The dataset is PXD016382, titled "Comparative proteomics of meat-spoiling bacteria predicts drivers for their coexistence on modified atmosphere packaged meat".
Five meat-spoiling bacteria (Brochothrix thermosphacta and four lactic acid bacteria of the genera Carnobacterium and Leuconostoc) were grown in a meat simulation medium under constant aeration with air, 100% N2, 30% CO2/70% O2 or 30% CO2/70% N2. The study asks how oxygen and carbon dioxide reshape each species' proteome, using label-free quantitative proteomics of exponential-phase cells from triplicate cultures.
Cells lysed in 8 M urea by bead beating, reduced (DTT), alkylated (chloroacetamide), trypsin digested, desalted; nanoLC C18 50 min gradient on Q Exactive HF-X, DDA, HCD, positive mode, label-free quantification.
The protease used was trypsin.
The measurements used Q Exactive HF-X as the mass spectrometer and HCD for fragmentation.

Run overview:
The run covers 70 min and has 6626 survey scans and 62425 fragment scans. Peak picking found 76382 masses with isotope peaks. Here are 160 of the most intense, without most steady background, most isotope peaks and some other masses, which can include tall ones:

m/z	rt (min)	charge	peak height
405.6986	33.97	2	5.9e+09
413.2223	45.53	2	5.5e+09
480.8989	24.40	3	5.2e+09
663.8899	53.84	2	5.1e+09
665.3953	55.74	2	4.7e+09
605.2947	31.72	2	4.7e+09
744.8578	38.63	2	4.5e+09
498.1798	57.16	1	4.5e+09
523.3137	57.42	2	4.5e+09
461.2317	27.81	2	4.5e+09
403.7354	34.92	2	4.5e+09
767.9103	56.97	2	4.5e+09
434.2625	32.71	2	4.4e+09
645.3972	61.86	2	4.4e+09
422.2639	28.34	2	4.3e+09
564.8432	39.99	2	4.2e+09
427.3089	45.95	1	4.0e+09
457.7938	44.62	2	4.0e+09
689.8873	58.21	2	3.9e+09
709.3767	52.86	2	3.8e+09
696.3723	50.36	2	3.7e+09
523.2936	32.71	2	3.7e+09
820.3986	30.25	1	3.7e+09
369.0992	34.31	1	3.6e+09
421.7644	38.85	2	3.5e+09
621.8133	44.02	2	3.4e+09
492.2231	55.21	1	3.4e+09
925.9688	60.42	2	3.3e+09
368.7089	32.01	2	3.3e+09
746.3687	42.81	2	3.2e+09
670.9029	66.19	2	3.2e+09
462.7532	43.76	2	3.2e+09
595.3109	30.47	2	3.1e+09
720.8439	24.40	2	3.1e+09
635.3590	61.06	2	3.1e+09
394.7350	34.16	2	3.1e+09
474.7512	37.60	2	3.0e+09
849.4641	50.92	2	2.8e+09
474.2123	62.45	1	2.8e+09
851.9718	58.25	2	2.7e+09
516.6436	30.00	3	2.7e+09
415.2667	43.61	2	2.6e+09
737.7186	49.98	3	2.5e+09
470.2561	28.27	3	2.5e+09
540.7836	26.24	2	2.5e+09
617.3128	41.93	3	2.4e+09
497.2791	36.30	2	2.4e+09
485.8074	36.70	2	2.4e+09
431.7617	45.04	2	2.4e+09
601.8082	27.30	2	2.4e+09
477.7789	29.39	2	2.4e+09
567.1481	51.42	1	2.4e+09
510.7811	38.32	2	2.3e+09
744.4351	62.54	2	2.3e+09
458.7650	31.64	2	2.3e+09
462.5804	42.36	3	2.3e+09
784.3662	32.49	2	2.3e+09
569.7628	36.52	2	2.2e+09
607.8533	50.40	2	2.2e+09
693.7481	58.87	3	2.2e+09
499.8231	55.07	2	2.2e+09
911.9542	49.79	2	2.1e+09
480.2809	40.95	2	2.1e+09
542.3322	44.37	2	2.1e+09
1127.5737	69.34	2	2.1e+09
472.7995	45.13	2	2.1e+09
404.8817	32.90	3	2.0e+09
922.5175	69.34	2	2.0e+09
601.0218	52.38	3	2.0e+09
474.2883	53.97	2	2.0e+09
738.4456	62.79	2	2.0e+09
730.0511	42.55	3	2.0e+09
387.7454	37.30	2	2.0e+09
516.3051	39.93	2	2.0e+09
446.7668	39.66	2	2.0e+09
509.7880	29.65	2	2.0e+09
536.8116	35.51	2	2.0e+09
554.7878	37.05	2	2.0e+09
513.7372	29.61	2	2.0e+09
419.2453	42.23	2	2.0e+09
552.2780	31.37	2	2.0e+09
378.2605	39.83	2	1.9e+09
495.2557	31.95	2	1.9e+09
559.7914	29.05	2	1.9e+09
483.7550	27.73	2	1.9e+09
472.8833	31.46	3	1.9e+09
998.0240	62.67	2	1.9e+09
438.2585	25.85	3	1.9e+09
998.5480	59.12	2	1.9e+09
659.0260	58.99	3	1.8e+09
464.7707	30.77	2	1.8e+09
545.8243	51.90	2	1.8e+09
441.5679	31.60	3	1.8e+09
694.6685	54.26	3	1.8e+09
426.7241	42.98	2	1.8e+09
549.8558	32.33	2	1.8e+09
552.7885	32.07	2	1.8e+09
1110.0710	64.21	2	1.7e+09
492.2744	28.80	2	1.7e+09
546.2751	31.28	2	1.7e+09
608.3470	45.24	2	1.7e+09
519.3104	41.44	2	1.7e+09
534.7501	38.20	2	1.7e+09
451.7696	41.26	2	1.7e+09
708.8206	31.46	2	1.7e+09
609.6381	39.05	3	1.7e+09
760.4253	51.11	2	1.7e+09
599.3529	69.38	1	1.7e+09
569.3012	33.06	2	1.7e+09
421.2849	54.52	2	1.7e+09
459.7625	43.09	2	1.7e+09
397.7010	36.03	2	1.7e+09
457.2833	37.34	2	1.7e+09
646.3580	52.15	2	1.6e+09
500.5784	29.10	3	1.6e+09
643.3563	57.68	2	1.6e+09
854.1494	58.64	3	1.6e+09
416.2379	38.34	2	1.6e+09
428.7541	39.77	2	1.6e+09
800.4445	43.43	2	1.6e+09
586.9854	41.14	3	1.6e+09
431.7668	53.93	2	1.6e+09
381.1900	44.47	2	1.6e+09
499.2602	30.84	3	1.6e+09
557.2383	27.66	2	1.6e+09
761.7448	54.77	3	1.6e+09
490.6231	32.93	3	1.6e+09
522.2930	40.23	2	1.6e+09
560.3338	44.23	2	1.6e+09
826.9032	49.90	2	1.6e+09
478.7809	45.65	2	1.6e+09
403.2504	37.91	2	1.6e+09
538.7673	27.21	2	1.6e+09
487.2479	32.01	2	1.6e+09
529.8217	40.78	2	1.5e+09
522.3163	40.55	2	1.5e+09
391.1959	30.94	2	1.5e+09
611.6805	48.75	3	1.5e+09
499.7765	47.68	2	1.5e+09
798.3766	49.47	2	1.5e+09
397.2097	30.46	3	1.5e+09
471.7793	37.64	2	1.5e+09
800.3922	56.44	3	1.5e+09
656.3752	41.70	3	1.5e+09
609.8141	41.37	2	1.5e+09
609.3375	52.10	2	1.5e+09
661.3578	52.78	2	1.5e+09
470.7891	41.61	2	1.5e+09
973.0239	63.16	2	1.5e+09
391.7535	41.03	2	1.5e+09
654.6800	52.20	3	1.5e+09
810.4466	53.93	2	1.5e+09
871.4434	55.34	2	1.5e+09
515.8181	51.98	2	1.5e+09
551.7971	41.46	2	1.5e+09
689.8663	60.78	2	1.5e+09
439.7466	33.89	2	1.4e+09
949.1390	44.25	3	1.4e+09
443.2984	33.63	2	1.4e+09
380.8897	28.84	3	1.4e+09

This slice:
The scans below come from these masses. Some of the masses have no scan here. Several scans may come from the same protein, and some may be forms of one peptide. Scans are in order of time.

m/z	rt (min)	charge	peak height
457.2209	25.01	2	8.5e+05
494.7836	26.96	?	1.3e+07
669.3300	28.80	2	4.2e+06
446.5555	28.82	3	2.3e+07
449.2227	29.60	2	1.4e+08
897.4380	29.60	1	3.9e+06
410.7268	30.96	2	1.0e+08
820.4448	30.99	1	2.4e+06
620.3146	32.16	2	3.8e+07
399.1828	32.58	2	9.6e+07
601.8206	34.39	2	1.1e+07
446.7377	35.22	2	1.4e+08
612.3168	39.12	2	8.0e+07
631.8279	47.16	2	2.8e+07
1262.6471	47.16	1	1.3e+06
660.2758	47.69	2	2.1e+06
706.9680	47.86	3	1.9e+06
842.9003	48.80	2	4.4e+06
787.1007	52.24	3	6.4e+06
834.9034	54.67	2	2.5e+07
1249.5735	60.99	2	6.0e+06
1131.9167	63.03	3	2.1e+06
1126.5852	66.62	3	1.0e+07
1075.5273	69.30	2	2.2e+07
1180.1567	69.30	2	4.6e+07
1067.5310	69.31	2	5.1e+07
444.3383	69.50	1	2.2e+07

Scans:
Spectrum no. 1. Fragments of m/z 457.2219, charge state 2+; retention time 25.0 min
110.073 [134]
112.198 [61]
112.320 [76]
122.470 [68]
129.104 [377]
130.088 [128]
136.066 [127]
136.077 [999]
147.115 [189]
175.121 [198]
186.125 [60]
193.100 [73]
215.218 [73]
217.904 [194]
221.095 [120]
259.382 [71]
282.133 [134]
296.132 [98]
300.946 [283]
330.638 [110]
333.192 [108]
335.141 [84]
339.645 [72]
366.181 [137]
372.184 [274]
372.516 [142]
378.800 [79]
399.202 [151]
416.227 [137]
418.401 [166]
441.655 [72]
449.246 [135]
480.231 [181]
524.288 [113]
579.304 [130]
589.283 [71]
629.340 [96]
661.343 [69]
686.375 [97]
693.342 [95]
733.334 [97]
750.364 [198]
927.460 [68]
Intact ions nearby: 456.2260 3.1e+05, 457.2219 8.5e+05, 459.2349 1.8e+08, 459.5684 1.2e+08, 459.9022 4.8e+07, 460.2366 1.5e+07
Plausible peptides:
  YGNVM(ox)ASR (confidence 99%)
Source protein: UDP-glucose 4-epimerase (RAK27_08190, A0AAW9JPQ5)
Labelled peaks: 175.121 y1+; 333.192 y3+; 480.231 y4+; 579.304 y5+; 693.342 y6+; 750.364 y7+; 221.095 b2+; 335.141 b3+; 733.334 y7-NH3+; 193.100 a2+; 136.077 immonium Y

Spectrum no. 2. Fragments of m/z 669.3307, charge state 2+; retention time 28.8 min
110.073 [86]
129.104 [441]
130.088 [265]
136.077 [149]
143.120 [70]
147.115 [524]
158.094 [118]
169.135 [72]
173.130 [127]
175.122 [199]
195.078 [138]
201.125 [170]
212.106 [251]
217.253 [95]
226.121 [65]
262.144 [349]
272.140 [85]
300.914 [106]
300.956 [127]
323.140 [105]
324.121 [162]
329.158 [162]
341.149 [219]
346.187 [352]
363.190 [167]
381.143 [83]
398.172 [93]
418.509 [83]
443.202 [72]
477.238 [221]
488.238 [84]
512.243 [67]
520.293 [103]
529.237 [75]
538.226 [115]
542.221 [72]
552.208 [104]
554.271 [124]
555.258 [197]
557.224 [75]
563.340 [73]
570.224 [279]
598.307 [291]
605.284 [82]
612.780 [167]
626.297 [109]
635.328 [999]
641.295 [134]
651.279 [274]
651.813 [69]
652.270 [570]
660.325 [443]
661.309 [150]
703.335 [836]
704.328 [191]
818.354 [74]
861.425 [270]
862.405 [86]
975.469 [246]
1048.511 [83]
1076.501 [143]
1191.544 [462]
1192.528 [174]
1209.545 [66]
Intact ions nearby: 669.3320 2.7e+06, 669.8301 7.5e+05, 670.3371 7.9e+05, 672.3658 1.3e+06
Plausible peptides:
  LSYRDPENTDK (confidence 99%)
Source protein: Threonine--tRNA ligase (thrS, A0AAW9KAG6)
Labelled peaks: 147.115 y1+; 262.144 y2+; 363.190 y3+; 477.238 y4+; 703.335 y6+; 818.354 y7+; 612.780 y10++; 201.125 b2+; 520.293 b4+; 635.328 b5+; 861.425 b7+; 975.469 b8+; 488.238 b8++; 1076.501 b9+; 1191.544 b10+; 129.104 y1-H2O+; 130.088 y1-NH3+; 346.187 b3-H2O+; 173.130 a2+; 660.325 precursor-H2O++; 323.140 int PEN-H2O; 341.149 int PEN; 557.224 int PENTD; 136.077 immonium Y

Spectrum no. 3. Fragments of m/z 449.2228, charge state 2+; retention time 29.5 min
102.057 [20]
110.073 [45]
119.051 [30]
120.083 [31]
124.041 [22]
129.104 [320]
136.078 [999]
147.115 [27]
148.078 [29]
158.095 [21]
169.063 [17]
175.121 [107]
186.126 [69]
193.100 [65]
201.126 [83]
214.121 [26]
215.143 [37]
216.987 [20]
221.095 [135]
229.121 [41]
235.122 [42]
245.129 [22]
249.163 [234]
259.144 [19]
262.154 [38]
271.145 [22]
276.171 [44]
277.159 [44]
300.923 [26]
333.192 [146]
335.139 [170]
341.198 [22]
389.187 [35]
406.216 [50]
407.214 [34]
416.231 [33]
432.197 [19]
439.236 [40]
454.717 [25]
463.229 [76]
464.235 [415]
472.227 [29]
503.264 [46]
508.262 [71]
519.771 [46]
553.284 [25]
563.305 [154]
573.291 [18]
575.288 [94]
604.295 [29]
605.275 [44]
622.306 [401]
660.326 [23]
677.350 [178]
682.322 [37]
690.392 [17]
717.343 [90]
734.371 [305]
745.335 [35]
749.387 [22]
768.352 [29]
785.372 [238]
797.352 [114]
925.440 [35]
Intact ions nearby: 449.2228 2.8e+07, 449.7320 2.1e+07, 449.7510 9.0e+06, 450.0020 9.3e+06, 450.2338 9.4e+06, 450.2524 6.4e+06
Compared with scan 1, this peptide measures about 16.00 Da lighter. Shared peaks include scan 1's b2+, b3+, y1+ and y3+. Shifted by that mass: scan 1's y4+ to 464.235, y5+ to 563.305, y6+ to 677.350, y7+ to 734.371.
Plausible peptides:
  YGNVMASR (confidence 99%)
Source protein: UDP-glucose 4-epimerase (RAK27_08190, A0AAW9JPQ5)
Labelled peaks: 175.121 y1+; 262.154 y2+; 333.192 y3+; 464.235 y4+; 563.305 y5+; 677.350 y6+; 734.371 y7+; 221.095 b2+; 335.139 b3+; 158.095 y1-NH3+; 245.129 y2-NH3+; 660.326 y6-NH3+; 717.343 y7-NH3+; 193.100 a2+; 186.126 int NV-CO; 214.121 int NV; 271.145 int GNV; 389.187 int VMAS; 136.078 immonium Y
Probably mixed in: IYNTMTR, 2+, precursor 449.73. Ions: 276.171 y2+; 277.159 b2+; 407.214 y3+; 508.262 y4+; 622.306 y5+; 785.372 y6+

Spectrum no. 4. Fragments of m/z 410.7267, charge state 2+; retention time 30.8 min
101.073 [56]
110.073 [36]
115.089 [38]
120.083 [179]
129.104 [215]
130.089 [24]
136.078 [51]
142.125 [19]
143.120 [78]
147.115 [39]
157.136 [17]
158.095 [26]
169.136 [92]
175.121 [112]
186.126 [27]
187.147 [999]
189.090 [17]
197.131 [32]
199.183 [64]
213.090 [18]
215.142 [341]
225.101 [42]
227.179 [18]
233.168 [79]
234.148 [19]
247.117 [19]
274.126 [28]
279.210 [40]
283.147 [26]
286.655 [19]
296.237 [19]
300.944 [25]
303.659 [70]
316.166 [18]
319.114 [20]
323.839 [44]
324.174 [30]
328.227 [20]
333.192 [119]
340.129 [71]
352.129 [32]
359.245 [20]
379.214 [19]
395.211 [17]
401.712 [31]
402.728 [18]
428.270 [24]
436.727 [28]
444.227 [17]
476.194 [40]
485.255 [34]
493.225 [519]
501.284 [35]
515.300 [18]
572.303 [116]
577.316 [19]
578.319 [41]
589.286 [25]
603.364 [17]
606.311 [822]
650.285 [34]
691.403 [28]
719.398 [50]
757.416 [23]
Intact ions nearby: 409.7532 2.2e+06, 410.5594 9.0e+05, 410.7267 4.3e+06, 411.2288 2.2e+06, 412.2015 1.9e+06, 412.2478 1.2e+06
Plausible peptides:
  TLIC(cam)GTR (confidence 99%)
Source protein: UDP-glucose 4-epimerase (RAK27_08190, A0AAW9JPQ5)
Labelled peaks: 175.121 y1+; 333.192 y3+; 493.225 y4+; 247.117 y4++; 606.311 y5+; 303.659 y5++; 719.398 y6+; 215.142 b2+; 328.227 b3+; 158.095 y1-NH3+; 316.166 y3-NH3+; 476.194 y4-NH3+; 589.286 y5-NH3+; 197.131 b2-H2O+; 187.147 a2+; 199.183 int LI-CO; 227.179 int LI; 274.126 int IC(cam); 319.114 int C(cam)GT

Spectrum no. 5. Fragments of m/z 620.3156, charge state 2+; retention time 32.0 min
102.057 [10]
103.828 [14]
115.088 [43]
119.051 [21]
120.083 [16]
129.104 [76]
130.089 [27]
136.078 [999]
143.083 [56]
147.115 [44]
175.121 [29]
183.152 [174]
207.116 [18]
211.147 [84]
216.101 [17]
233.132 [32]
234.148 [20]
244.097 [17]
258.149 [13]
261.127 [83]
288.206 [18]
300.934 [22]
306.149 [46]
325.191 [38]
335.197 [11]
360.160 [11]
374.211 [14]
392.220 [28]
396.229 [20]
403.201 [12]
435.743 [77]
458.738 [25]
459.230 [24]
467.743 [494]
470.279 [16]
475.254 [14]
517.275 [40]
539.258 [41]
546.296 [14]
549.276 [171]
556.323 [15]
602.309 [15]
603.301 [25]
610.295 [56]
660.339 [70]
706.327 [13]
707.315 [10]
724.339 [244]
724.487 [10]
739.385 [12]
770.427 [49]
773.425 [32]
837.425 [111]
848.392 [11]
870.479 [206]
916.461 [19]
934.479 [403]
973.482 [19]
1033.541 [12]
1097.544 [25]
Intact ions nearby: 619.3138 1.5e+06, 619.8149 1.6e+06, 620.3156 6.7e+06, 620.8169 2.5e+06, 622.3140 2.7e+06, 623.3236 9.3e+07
Plausible peptides:
  AAYPINAM(ox)GTSK (confidence 99%)
Source protein: UDP-glucose 4-epimerase (RAK27_08190, A0AAW9JPQ5)
Labelled peaks: 147.115 y1+; 234.148 y2+; 335.197 y3+; 392.220 y4+; 539.258 y5+; 610.295 y6+; 724.339 y7+; 837.425 y8+; 934.479 y9+; 467.743 y9++; 1097.544 y10+; 549.276 y10++; 143.083 b2+; 306.149 b3+; 403.201 b4+; 129.104 y1-H2O+; 130.089 y1-NH3+; 374.211 y4-H2O+; 475.254 y5-CH4SO+; 546.296 y6-CH4SO+; 660.339 y7-CH4SO+; 706.327 y7-H2O+; 707.315 y7-NH3+; 773.425 y8-CH4SO+; 870.479 y9-CH4SO+; 916.461 y9-H2O+; 435.743 y9-CH4SO++; 458.738 y9-H2O++; 459.230 y9-NH3++; 1033.541 y10-CH4SO+; 517.275 y10-CH4SO++; 115.088 a2+; 183.152 int PI-CO; 211.147 int PI; 233.132 int YP-CO; 261.127 int YP; 325.191 int PIN; 396.229 int PINA; 136.078 immonium Y

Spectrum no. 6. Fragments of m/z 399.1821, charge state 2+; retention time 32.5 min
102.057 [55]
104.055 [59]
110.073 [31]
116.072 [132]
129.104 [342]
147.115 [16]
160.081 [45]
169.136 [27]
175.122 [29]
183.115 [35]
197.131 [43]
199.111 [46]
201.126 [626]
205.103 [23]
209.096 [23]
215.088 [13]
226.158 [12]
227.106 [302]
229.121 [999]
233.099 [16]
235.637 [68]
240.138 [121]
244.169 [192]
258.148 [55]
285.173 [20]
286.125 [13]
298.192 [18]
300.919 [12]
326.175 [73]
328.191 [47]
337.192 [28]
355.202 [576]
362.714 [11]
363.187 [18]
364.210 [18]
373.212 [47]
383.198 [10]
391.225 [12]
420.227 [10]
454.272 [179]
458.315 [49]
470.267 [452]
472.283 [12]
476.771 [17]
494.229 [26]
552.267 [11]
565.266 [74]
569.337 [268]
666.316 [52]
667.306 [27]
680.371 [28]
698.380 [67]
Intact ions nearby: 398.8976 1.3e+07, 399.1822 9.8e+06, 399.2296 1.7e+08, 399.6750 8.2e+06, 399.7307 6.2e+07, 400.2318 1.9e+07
Plausible peptides:
  MTAMGMR (confidence 90%)
Source protein: Threonine--tRNA ligase (thrS, A0AAW9KAG6)
Labelled peaks: 175.122 y1+; 363.187 y3+; 494.229 y4+; 565.266 y5+; 666.316 y6+; 233.099 b2+; 215.088 b2-H2O+; 286.125 b3-H2O+; 205.103 a2+; 104.055 immonium M

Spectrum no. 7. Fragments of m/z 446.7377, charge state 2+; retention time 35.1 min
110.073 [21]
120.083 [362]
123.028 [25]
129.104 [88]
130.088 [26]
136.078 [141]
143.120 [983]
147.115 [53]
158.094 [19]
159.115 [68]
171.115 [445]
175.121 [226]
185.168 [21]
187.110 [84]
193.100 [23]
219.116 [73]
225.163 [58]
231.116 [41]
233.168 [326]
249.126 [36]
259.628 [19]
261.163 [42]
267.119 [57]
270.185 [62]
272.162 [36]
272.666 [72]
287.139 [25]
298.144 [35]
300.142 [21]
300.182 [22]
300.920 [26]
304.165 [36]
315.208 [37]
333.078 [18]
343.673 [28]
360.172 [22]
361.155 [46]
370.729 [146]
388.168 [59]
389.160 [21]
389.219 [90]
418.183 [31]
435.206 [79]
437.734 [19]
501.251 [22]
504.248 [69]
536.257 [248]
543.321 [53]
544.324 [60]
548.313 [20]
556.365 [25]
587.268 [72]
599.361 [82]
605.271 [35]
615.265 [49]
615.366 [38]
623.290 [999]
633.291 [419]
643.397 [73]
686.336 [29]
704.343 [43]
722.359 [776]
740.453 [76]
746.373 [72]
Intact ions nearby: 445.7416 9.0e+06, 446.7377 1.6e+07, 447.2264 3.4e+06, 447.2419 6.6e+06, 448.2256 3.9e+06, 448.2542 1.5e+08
Plausible peptides:
  GIVSTMER (confidence 99%)
Source protein: Threonine--tRNA ligase (thrS, A0AAW9KAG6)
Labelled peaks: 175.121 y1+; 304.165 y2+; 435.206 y3+; 536.257 y4+; 623.290 y5+; 722.359 y6+; 171.115 b2+; 270.185 b3+; 158.094 y1-NH3+; 287.139 y2-NH3+; 418.183 y3-NH3+; 259.628 y4-H2O++; 704.343 y6-H2O+; 143.120 a2+; 437.734 precursor-H2O++; 159.115 int VS-CO; 187.110 int VS

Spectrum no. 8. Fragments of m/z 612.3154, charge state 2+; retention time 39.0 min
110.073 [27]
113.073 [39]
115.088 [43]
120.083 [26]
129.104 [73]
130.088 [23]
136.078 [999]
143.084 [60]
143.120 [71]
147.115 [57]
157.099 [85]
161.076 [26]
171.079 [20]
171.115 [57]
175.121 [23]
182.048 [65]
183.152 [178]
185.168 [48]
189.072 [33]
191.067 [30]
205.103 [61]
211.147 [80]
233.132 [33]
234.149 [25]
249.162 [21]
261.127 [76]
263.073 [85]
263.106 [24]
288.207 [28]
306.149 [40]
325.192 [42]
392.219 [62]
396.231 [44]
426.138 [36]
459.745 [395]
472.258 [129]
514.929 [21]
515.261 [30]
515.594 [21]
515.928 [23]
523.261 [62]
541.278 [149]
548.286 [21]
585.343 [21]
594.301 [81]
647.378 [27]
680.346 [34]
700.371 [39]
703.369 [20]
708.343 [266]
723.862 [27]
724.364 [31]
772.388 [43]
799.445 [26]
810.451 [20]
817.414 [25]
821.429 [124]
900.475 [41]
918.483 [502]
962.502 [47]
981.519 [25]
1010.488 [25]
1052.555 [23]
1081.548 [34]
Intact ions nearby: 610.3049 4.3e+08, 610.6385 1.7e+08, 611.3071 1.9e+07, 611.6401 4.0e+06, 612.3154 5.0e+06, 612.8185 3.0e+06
Compared with scan 5, this peptide measures about 16.00 Da lighter. Shared peaks include that scan's b2+, b3+, y1+, y2+ and y4+. Shifted by that mass: that scan's y5+ to 523.261, y6+ to 594.301, y7+ to 708.343, y8+ to 821.429, y9+ to 918.483.
Plausible peptides:
  AAYPINAMGTSK (confidence 99%)
Source protein: UDP-glucose 4-epimerase (RAK27_08190, A0AAW9JPQ5)
Labelled peaks: 147.115 y1+; 234.149 y2+; 392.219 y4+; 523.261 y5+; 594.301 y6+; 708.343 y7+; 821.429 y8+; 918.483 y9+; 459.745 y9++; 1081.548 y10+; 541.278 y10++; 143.084 b2+; 306.149 b3+; 129.104 y1-H2O+; 130.088 y1-NH3+; 900.475 y9-H2O+; 115.088 a2+; 161.076 int MG-CO; 183.152 int PI-CO; 189.072 int MG; 211.147 int PI; 233.132 int YP-CO; 261.127 int YP; 325.192 int PIN; 396.231 int PINA; 136.078 immonium Y

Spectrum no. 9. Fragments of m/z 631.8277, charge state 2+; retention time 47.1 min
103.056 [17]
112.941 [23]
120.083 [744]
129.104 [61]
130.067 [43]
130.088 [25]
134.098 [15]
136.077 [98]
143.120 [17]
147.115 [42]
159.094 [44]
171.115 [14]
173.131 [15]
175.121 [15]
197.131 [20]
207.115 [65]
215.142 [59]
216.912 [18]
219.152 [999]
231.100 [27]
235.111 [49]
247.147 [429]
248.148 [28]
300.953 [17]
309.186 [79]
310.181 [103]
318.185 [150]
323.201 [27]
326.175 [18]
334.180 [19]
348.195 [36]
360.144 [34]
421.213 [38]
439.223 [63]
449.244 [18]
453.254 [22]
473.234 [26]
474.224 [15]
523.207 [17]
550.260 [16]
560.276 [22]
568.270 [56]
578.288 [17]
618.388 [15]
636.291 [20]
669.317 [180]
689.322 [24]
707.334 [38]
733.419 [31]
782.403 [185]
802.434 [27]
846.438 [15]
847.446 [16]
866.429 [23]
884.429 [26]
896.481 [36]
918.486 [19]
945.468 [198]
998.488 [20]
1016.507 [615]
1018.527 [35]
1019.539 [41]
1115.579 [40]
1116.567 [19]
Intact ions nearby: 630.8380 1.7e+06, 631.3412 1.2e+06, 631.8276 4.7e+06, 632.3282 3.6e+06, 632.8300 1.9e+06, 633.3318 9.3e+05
Plausible peptides:
  FVAYLTEEYK (confidence 99%)
Source protein: Threonine--tRNA ligase (thrS, A0AAW9KAG6)
Labelled peaks: 147.115 y1+; 310.181 y2+; 439.223 y3+; 568.270 y4+; 669.317 y5+; 782.403 y6+; 945.468 y7+; 473.234 y7++; 1016.507 y8+; 1115.579 y9+; 247.147 b2+; 318.185 b3+; 129.104 y1-H2O+; 130.088 y1-NH3+; 421.213 y3-H2O+; 550.260 y4-H2O+; 998.488 y8-H2O+; 219.152 a2+; 143.120 int VA-CO; 171.115 int VA; 197.131 int LT-H2O; 207.115 int AY-CO; 215.142 int LT; 231.100 int TE; 235.111 int AY; 334.180 int VAY; 348.195 int AYL; 360.144 int TEE; 449.244 int AYLT; 523.207 int TEEY; 120.083 immonium F; 136.077 immonium Y

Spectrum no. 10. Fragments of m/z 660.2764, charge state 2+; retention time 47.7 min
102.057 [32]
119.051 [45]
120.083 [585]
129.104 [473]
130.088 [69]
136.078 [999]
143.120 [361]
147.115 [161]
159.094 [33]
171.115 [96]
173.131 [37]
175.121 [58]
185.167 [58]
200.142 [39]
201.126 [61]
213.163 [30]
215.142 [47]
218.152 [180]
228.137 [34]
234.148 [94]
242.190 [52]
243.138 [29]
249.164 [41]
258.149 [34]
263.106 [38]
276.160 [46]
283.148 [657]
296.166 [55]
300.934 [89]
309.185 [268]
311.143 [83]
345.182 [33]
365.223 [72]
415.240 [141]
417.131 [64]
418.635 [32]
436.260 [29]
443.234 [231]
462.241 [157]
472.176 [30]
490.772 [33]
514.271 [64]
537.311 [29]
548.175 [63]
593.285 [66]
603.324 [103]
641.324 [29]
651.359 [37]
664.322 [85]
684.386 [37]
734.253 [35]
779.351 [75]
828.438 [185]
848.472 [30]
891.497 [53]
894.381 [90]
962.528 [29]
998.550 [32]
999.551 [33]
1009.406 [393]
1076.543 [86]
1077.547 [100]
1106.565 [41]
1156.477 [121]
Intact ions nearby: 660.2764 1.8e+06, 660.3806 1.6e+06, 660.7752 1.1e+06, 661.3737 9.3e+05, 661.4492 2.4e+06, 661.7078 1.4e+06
Plausible peptides:
  YFDDDAMWEK (confidence 99%)
Source protein: Threonine--tRNA ligase (thrS, A0AAW9KAG6)
Labelled peaks: 147.115 y1+; 276.160 y2+; 462.241 y3+; 593.285 y4+; 664.322 y5+; 779.351 y6+; 894.381 y7+; 1009.406 y8+; 1156.477 y9+; 311.143 b2+; 129.104 y1-H2O+; 130.088 y1-NH3+; 258.149 y2-H2O+; 283.148 a2+; 263.106 int FD; 417.131 int DDDA; 102.057 immonium E; 120.083 immonium F; 136.078 immonium Y; 159.094 immonium W

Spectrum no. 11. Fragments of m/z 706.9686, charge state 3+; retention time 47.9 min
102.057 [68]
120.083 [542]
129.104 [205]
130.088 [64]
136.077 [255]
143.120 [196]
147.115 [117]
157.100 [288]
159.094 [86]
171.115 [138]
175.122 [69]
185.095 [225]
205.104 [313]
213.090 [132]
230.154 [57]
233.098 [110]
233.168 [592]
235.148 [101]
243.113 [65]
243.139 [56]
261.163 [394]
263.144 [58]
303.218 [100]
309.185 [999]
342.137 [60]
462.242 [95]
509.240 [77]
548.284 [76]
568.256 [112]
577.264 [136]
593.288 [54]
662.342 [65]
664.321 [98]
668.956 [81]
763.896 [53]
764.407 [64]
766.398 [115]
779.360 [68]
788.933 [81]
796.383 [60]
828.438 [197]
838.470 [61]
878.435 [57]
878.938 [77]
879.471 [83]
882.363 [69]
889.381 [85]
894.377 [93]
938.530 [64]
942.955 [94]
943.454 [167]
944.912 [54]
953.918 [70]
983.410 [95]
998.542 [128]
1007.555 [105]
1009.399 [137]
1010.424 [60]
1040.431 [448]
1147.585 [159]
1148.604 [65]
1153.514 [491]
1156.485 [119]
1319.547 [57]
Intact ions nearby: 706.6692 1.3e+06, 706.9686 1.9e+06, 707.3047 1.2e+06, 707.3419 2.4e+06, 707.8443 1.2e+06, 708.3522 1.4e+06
Relative to scan 10, this peptide measures about 799.35 Da heavier. Recurring here: that scan's y1+, y3+, y4+, y5+, y6+, y7+, y8+ and y9+.
Plausible peptides:
  DPENTDKYFDDDAMWEK (confidence 99%)
Source protein: Threonine--tRNA ligase (thrS, A0AAW9KAG6)
Labelled peaks: 147.115 y1+; 462.242 y3+; 593.288 y4+; 664.321 y5+; 779.360 y6+; 894.377 y7+; 1009.399 y8+; 1156.485 y9+; 1319.547 y10+; 889.381 y14++; 953.918 y15++; 213.090 b2+; 342.137 b3+; 129.104 y1-H2O+; 130.088 y1-NH3+; 944.912 y15-H2O++; 185.095 a2+; 102.057 immonium E; 120.083 immonium F; 136.077 immonium Y; 159.094 immonium W

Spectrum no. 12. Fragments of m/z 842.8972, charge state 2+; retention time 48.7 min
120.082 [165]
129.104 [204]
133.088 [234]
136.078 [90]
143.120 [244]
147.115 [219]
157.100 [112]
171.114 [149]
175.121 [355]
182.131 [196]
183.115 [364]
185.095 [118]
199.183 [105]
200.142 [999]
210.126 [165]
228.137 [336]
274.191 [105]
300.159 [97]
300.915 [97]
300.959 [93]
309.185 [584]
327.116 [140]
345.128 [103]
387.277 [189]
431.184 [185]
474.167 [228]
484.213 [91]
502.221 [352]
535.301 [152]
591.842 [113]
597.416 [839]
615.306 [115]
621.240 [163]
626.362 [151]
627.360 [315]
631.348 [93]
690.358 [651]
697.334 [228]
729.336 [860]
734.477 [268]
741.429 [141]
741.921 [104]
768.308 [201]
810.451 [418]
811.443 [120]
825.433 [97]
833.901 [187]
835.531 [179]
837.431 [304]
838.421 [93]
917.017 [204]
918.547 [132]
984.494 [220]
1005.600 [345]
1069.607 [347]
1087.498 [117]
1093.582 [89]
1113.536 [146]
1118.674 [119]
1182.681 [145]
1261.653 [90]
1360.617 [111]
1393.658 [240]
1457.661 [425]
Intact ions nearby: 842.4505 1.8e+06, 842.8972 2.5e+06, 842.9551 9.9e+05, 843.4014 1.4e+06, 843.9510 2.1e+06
Plausible peptides:
  QVPSC(cam)EFFPM(ox)EAVK (confidence 99%)
Source protein: UDP-glucose 4-epimerase (RAK27_08190, A0AAW9JPQ5)
Labelled peaks: 147.115 y1+; 690.358 y6+; 837.431 y7+; 984.494 y8+; 1113.536 y9+; 1360.617 y11+; 1457.661 y12+; 729.336 y12++; 228.137 b2+; 129.104 y1-H2O+; 626.362 y6-CH4SO+; 1393.658 y12-CH4SO+; 697.334 y12-CH4SO++; 210.126 b2-H2O+; 200.142 a2+; 833.901 precursor-H2O++; 300.159 int EAV; 327.116 int PSC(cam)-H2O; 345.128 int PSC(cam); 621.240 int PSC(cam)EF; 768.308 int PSC(cam)EFF; 120.082 immonium F
Probably mixed in: SDLDALSM(ox)THPILVR, 2+, precursor 842.45. Ions: 175.121 y1+; 274.191 y2+; 387.277 y3+; 431.184 b4+; 502.221 b5+; 597.416 y5+; 615.306 b6+; 734.477 y6+; 1182.681 y10+

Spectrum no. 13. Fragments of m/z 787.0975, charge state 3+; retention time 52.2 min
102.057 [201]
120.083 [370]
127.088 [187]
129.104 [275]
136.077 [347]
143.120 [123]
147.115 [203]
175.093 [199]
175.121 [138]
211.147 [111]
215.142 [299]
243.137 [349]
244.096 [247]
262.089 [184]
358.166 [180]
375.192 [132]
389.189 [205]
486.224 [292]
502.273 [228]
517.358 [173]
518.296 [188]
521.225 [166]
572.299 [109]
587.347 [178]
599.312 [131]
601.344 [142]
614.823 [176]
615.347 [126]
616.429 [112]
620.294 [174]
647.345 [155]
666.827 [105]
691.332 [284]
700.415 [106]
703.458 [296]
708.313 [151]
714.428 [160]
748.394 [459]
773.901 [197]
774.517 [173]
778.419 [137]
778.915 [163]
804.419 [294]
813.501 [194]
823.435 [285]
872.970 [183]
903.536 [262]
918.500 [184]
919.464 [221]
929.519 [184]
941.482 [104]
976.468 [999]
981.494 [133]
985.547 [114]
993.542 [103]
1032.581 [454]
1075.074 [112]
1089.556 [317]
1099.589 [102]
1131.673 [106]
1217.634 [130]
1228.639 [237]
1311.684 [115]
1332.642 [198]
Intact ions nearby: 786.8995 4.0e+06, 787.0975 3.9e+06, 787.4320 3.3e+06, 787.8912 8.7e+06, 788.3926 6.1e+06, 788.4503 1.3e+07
Plausible peptides:
  IPYQLVVGDNEVEEASVTIRK (confidence 98%)
Source protein: Threonine--tRNA ligase (thrS, A0AAW9KAG6)
Labelled peaks: 147.115 y1+; 517.358 y4+; 616.429 y5+; 703.458 y6+; 903.536 y8+; 1032.581 y9+; 773.901 y14++; 823.435 y15++; 872.970 y16++; 929.519 y17++; 993.542 y18++; 1075.074 y19++; 211.147 b2+; 502.273 b4+; 714.428 b6+; 813.501 b7+; 985.547 b9+; 1099.589 b10+; 1228.639 b11+; 129.104 y1-H2O+; 358.166 int EVE; 389.189 int PYQ; 601.344 int PYQLV; 700.415 int PYQLVV; 102.057 immonium E; 136.077 immonium Y

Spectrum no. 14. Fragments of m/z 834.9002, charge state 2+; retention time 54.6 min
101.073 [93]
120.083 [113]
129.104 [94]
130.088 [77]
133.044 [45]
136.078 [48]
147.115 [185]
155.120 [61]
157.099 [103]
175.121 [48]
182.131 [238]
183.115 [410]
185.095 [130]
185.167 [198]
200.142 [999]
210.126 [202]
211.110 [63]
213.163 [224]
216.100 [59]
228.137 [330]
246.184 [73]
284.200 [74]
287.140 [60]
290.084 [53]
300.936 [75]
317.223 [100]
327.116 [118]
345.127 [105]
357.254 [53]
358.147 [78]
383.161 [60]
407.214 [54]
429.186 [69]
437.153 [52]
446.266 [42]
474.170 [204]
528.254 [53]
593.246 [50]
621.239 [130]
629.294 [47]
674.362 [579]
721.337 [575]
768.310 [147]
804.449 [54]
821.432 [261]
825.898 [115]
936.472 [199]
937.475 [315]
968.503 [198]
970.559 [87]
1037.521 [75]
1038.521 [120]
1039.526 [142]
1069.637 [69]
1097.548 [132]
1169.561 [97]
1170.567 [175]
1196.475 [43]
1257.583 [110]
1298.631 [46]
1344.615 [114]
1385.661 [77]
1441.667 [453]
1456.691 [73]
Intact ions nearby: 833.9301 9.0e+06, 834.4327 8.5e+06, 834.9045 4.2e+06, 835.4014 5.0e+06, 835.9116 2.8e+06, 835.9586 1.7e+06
Compared with scan 12, this peptide measures about 15.99 Da lighter. The peaks in common include scan 12's b2+ and y1+. Shifted by that mass: scan 12's y6+ to 674.362, y7+ to 821.432, y8+ to 968.503, y9+ to 1097.548, y11+ to 1344.615.
Plausible peptides:
  QVPSC(cam)EFFPMEAVK (confidence 99%)
Source protein: UDP-glucose 4-epimerase (RAK27_08190, A0AAW9JPQ5)
Labelled peaks: 147.115 y1+; 246.184 y2+; 317.223 y3+; 446.266 y4+; 674.362 y6+; 821.432 y7+; 968.503 y8+; 1097.548 y9+; 1257.583 y10+; 629.294 y10++; 1344.615 y11+; 1441.667 y12+; 721.337 y12++; 228.137 b2+; 129.104 y1-H2O+; 130.088 y1-NH3+; 210.126 b2-H2O+; 211.110 b2-NH3+; 101.073 a1+; 200.142 a2+; 825.898 precursor-H2O++; 157.099 int PS-CO; 185.095 int PS; 290.084 int C(cam)E; 327.116 int PSC(cam)-H2O; 345.127 int PSC(cam); 358.147 int PME; 429.186 int PMEA; 437.153 int C(cam)EF; 474.170 int PSC(cam)E; 528.254 int PMEAV; 621.239 int PSC(cam)EF; 768.310 int PSC(cam)EFF; 120.083 immonium F; 133.044 immonium C(cam)
Probably mixed in: LVASQMTPAVFDTMR, 2+, precursor 833.93. Ions: 175.121 y1+; 213.163 b2+; 284.200 b3+; 407.214 y3+; 936.472 y8+; 1037.521 y9+

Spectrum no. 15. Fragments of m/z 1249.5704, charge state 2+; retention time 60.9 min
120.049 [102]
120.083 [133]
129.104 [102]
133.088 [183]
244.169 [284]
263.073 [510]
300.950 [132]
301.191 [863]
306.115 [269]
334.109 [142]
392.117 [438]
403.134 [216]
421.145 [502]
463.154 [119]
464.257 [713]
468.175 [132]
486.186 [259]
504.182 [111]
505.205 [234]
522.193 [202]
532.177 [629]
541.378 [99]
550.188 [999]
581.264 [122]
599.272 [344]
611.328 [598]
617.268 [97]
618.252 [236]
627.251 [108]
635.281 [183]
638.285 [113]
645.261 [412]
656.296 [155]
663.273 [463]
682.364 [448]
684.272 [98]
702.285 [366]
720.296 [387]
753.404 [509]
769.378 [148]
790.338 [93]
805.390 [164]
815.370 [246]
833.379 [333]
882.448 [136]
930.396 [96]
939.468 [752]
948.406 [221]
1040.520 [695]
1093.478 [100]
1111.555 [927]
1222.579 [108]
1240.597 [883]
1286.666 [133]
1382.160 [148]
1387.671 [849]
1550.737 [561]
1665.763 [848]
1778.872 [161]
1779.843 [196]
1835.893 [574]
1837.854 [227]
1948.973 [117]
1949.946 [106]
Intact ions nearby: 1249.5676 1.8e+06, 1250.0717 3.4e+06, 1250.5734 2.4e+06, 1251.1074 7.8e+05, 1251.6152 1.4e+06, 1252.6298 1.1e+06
Plausible peptides:
  SAM(ox)DELGLDYFEATGEAAFYGPK (confidence 99%)
Source protein: Threonine--tRNA ligase (thrS, A0AAW9KAG6)
Labelled peaks: 244.169 y2+; 301.191 y3+; 464.257 y4+; 611.328 y5+; 682.364 y6+; 753.404 y7+; 882.448 y8+; 939.468 y9+; 1040.520 y10+; 1111.555 y11+; 1240.597 y12+; 1387.671 y13+; 1550.737 y14+; 1665.763 y15+; 1948.973 y18+; 306.115 b3+; 421.145 b4+; 550.188 b5+; 663.273 b6+; 720.296 b7+; 833.379 b8+; 948.406 b9+; 129.104 y1-H2O+; 1222.579 y12-H2O+; 403.134 b4-H2O+; 486.186 b5-CH4SO+; 532.177 b5-H2O+; 599.272 b6-CH4SO+; 645.261 b6-H2O+; 656.296 b7-CH4SO+; 702.285 b7-H2O+; 769.378 b8-CH4SO+; 815.370 b8-H2O+; 930.396 b9-H2O+; 522.193 a5+; 635.281 a6+; 805.390 a8+; 263.073 int M(ox)D; 334.109 int AM(ox)D; 392.117 int M(ox)DE; 463.154 int AM(ox)DE; 505.205 int M(ox)DEL; 120.083 immonium F

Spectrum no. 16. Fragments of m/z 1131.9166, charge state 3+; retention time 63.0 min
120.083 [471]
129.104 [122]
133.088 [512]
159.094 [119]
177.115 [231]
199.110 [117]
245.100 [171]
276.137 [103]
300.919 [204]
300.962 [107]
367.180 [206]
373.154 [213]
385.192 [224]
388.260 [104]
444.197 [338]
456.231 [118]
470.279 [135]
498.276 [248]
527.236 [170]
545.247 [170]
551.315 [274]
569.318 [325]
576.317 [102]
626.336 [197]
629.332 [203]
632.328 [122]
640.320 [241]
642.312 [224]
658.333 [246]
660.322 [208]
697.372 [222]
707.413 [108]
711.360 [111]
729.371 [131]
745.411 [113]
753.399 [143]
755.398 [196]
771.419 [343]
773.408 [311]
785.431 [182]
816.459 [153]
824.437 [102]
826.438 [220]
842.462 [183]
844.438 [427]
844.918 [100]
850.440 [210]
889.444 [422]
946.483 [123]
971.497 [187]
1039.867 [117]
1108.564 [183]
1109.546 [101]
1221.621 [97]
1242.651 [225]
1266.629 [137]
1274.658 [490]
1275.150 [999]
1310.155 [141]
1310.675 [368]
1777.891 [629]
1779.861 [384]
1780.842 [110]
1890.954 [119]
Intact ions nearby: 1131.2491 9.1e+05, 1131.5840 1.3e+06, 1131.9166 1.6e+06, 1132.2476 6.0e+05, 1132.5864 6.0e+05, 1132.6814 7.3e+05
Plausible peptides:
  GAFPTWLAPM(ox)QATIIPVNMDLHADYAYQLK at M+2 (confidence 85%)
Source protein: Threonine--tRNA ligase (thrS, A0AAW9KAG6)
Labelled peaks: 388.260 y3+; 551.315 y4+; 785.431 y6+; 971.497 y8+; 1108.564 y9+; 1221.621 y10+; 1777.891 y15+; 889.444 y15++; 1890.954 y16+; 1274.658 y22++; 1310.155 y23++; 276.137 b3+; 660.322 b6+; 773.408 b7+; 844.438 b8+; 129.104 y1-H2O+; 1242.651 y22-CH4SO++; 456.231 b5-H2O+; 642.312 b6-H2O+; 755.398 b7-H2O+; 826.438 b8-H2O+; 632.328 a6+; 745.411 a7+; 367.180 int PTW-H2O; 385.192 int PTW; 444.197 int APM(ox)Q; 498.276 int PTWL; 545.247 int PM(ox)QAT; 569.318 int PTWLA; 658.333 int PM(ox)QATI; 120.083 immonium F; 159.094 immonium W; 1275.150 y22++ isotope

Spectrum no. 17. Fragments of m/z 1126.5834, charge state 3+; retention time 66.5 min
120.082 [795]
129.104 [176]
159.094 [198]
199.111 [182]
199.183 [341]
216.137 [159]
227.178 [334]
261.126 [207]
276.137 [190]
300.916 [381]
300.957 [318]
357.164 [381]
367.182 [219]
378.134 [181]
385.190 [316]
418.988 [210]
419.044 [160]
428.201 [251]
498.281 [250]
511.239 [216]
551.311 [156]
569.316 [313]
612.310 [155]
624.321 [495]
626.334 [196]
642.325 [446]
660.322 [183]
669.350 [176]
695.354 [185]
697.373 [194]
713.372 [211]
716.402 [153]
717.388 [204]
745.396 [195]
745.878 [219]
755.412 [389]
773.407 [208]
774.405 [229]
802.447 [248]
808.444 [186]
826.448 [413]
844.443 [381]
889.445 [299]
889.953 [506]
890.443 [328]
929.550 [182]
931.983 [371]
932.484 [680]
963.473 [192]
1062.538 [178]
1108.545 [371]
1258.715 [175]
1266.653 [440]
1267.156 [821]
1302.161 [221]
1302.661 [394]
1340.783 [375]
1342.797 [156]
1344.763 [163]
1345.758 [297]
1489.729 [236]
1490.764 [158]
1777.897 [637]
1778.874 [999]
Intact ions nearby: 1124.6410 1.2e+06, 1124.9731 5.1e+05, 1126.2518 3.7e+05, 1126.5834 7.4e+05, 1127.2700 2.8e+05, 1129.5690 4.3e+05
Plausible peptides:
  GAFPTWLAPMQATIIPVNMDLHADYAYQLK at M+2 (confidence 55%)
Source protein: Threonine--tRNA ligase (thrS, A0AAW9KAG6), if the peptide is right
Labelled peaks: 551.311 y4+; 1108.545 y9+; 1777.897 y15+; 889.445 y15++; 1266.653 y22++; 1302.161 y23++; 276.137 b3+; 660.322 b6+; 773.407 b7+; 844.443 b8+; 129.104 y1-H2O+; 826.448 b8-H2O+; 120.082 immonium F; 159.094 immonium W; 774.405 b7+ isotope; 889.953 y15++ isotope; 1267.156 y22++ isotope; 1302.661 y23++ isotope

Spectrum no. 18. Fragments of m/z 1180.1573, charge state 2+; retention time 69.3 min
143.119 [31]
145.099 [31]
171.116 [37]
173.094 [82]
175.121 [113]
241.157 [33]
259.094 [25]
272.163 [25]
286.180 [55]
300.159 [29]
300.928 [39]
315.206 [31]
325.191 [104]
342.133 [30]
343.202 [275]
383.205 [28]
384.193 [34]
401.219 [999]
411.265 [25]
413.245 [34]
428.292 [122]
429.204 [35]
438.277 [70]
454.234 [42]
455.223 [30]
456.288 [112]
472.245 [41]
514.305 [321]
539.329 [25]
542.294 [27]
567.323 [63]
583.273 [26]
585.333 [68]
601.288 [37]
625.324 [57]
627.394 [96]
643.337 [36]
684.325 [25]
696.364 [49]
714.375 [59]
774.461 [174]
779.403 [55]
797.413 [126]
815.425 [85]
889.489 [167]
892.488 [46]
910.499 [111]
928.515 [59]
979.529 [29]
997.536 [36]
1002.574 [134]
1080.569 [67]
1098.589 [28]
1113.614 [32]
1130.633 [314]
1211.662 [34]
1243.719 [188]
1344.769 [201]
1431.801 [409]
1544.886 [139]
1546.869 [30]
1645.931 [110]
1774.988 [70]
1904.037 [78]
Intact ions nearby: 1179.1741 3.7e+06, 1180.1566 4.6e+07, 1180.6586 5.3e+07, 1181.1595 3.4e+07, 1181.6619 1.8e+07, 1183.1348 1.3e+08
Plausible peptides:
  TALGIEETLSTIQLDFLLPER (confidence 99%)
Source protein: Threonine--tRNA ligase (thrS, A0AAW9KAG6)
Labelled peaks: 175.121 y1+; 401.219 y3+; 514.305 y4+; 627.394 y5+; 774.461 y6+; 889.489 y7+; 1002.574 y8+; 1130.633 y9+; 1243.719 y10+; 1344.769 y11+; 1431.801 y12+; 1544.886 y13+; 1645.931 y14+; 1774.988 y15+; 1904.037 y16+; 173.094 b2+; 286.180 b3+; 343.202 b4+; 456.288 b5+; 585.333 b6+; 714.375 b7+; 815.425 b8+; 928.515 b9+; 383.205 y3-H2O+; 384.193 y3-NH3+; 1113.614 y9-NH3+; 325.191 b4-H2O+; 438.277 b5-H2O+; 567.323 b6-H2O+; 696.364 b7-H2O+; 797.413 b8-H2O+; 910.499 b9-H2O+; 997.536 b10-H2O+; 1098.589 b11-H2O+; 1211.662 b12-H2O+; 145.099 a2+; 315.206 a4+; 428.292 a5+; 143.119 int LG-CO; 171.116 int LG; 259.094 int EE; 300.159 int GIE; 413.245 int LGIE; 429.204 int GIEE

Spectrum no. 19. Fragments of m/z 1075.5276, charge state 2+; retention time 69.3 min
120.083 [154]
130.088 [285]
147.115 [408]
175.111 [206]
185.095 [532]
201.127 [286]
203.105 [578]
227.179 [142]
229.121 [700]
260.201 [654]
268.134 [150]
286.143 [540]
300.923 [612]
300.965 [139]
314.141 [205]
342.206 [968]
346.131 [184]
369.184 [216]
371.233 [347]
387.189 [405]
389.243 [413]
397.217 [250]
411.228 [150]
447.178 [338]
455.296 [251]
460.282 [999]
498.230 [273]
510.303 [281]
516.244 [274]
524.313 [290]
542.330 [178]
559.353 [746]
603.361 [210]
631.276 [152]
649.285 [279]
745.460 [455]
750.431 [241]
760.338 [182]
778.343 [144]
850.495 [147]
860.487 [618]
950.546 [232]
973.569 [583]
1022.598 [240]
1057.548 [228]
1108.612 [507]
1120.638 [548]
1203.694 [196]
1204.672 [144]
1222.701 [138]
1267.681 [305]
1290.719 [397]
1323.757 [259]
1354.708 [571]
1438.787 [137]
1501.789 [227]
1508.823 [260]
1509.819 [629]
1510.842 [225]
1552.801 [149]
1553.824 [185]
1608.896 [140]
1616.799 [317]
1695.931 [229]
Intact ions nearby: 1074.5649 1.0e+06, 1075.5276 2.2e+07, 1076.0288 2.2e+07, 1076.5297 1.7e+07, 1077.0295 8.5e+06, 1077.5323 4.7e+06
Plausible peptides:
  TTTTEDFSM(ox)FLDSVVAEIK (confidence 99%)
Source protein: Threonine--tRNA ligase (thrS, A0AAW9KAG6)
Labelled peaks: 147.115 y1+; 260.201 y2+; 389.243 y3+; 460.282 y4+; 559.353 y5+; 745.460 y7+; 860.487 y8+; 973.569 y9+; 1120.638 y10+; 1267.681 y11+; 1354.708 y12+; 1501.789 y13+; 1616.799 y14+; 203.105 b2+; 649.285 b6+; 130.088 y1-NH3+; 371.233 y3-H2O+; 542.330 y5-NH3+; 1552.801 y14-CH4SO+; 185.095 b2-H2O+; 286.143 b3-H2O+; 387.189 b4-H2O+; 516.244 b5-H2O+; 778.343 b7-H2O+; 175.111 a2+; 201.127 int LD-CO; 229.121 int LD; 346.131 int TED; 447.178 int TTED; 120.083 immonium F

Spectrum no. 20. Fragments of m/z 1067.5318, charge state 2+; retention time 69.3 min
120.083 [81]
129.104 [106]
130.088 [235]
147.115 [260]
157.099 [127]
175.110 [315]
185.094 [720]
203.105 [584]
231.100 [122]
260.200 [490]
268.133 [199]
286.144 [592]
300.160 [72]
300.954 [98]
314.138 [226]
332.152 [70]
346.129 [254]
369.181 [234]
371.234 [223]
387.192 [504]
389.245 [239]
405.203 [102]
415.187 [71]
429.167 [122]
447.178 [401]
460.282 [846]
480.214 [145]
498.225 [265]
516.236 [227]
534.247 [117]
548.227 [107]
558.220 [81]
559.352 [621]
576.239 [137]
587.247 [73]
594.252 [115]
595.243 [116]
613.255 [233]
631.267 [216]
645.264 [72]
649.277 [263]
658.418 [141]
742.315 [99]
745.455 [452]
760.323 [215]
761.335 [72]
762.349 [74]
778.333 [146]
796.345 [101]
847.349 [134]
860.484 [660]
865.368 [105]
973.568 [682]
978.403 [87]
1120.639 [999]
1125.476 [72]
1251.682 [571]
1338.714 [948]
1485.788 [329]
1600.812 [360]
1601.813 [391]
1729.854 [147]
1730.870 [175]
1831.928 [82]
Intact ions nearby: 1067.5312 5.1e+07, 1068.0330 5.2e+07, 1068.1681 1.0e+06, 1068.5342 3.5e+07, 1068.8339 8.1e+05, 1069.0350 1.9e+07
Against scan 19, this peptide measures about 15.99 Da lighter. The peaks in common include that scan's y2+, y3+, y4+, y5+, y7+, y8+, y9+ and y10+. Moved by the same mass: scan 19's y11+ to 1251.682, y12+ to 1338.714, y13+ to 1485.788, y14+ to 1600.812.
Plausible peptides:
  TTTTEDFSMFLDSVVAEIK (confidence 99%)
Source protein: Threonine--tRNA ligase (thrS, A0AAW9KAG6)
Labelled peaks: 147.115 y1+; 260.200 y2+; 389.245 y3+; 460.282 y4+; 559.352 y5+; 658.418 y6+; 745.455 y7+; 860.484 y8+; 973.568 y9+; 1120.639 y10+; 1251.682 y11+; 1338.714 y12+; 1485.788 y13+; 1600.812 y14+; 1729.854 y15+; 203.105 b2+; 405.203 b4+; 534.247 b5+; 649.277 b6+; 796.345 b7+; 129.104 y1-H2O+; 130.088 y1-NH3+; 371.234 y3-H2O+; 185.094 b2-H2O+; 286.144 b3-H2O+; 387.192 b4-H2O+; 516.236 b5-H2O+; 631.267 b6-H2O+; 778.333 b7-H2O+; 865.368 b8-H2O+; 175.110 a2+; 231.100 int TE; 300.160 int VAE; 314.138 int TTE-H2O; 332.152 int TTE; 346.129 int TED; 447.178 int TTED; 120.083 immonium F; 1601.813 y14+ isotope; 1730.870 y15+ isotope

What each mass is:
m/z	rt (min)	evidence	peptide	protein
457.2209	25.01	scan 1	YGNVM(ox)ASR	UDP-glucose 4-epimerase (A0AAW9JPQ5)
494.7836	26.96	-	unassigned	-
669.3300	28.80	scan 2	LSYRDPENTDK	thrS
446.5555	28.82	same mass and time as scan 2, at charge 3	LSYRDPENTDK	thrS
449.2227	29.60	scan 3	YGNVMASR	UDP-glucose 4-epimerase (A0AAW9JPQ5)
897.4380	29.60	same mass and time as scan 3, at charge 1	YGNVMASR	UDP-glucose 4-epimerase (A0AAW9JPQ5)
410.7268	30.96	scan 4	TLIC(cam)GTR	UDP-glucose 4-epimerase (A0AAW9JPQ5)
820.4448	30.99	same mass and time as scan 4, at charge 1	TLIC(cam)GTR	UDP-glucose 4-epimerase (A0AAW9JPQ5)
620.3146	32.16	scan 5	AAYPINAM(ox)GTSK	UDP-glucose 4-epimerase (A0AAW9JPQ5)
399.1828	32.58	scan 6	MTAMGMR	thrS
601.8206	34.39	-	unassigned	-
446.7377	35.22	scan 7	GIVSTMER	thrS
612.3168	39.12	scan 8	AAYPINAMGTSK	UDP-glucose 4-epimerase (A0AAW9JPQ5)
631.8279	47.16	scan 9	FVAYLTEEYK	thrS
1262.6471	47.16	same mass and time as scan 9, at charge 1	FVAYLTEEYK	thrS
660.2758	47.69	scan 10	YFDDDAMWEK	thrS
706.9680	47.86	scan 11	DPENTDKYFDDDAMWEK	thrS
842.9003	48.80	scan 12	QVPSC(cam)EFFPM(ox)EAVK	UDP-glucose 4-epimerase (A0AAW9JPQ5)
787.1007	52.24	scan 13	IPYQLVVGDNEVEEASVTIRK	thrS
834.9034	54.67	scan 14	QVPSC(cam)EFFPMEAVK	UDP-glucose 4-epimerase (A0AAW9JPQ5)
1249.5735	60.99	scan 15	SAM(ox)DELGLDYFEATGEAAFYGPK	thrS
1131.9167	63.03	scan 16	GAFPTWLAPM(ox)QATIIPVNMDLHADYAYQLK at M+2	thrS
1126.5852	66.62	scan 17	GAFPTWLAPMQATIIPVNMDLHADYAYQLK at M+2 (uncertain)	thrS, if the peptide is right
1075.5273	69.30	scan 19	TTTTEDFSM(ox)FLDSVVAEIK	thrS
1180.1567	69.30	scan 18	TALGIEETLSTIQLDFLLPER	thrS
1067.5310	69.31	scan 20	TTTTEDFSMFLDSVVAEIK	thrS
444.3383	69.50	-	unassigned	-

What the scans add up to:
- Scans 1, 3, 4, 5, 8, 12 and 14: 4 peptides of UDP-glucose 4-epimerase (RAK27_08190, A0AAW9JPQ5). These scans cover residues 85-98, 127-138 and 157-171 of its 339 residues.
- Scans 2, 6, 7, 9, 10, 11, 13, 15, 16, 18, 19 and 20: 11 peptides of Threonine--tRNA ligase (thrS, A0AAW9KAG6). These scans cover residues 422-442, 449-471, 478-498, 520-567, 570-576, 598-618 and 623-641 of its 645 residues. Scan 17 may belong here too.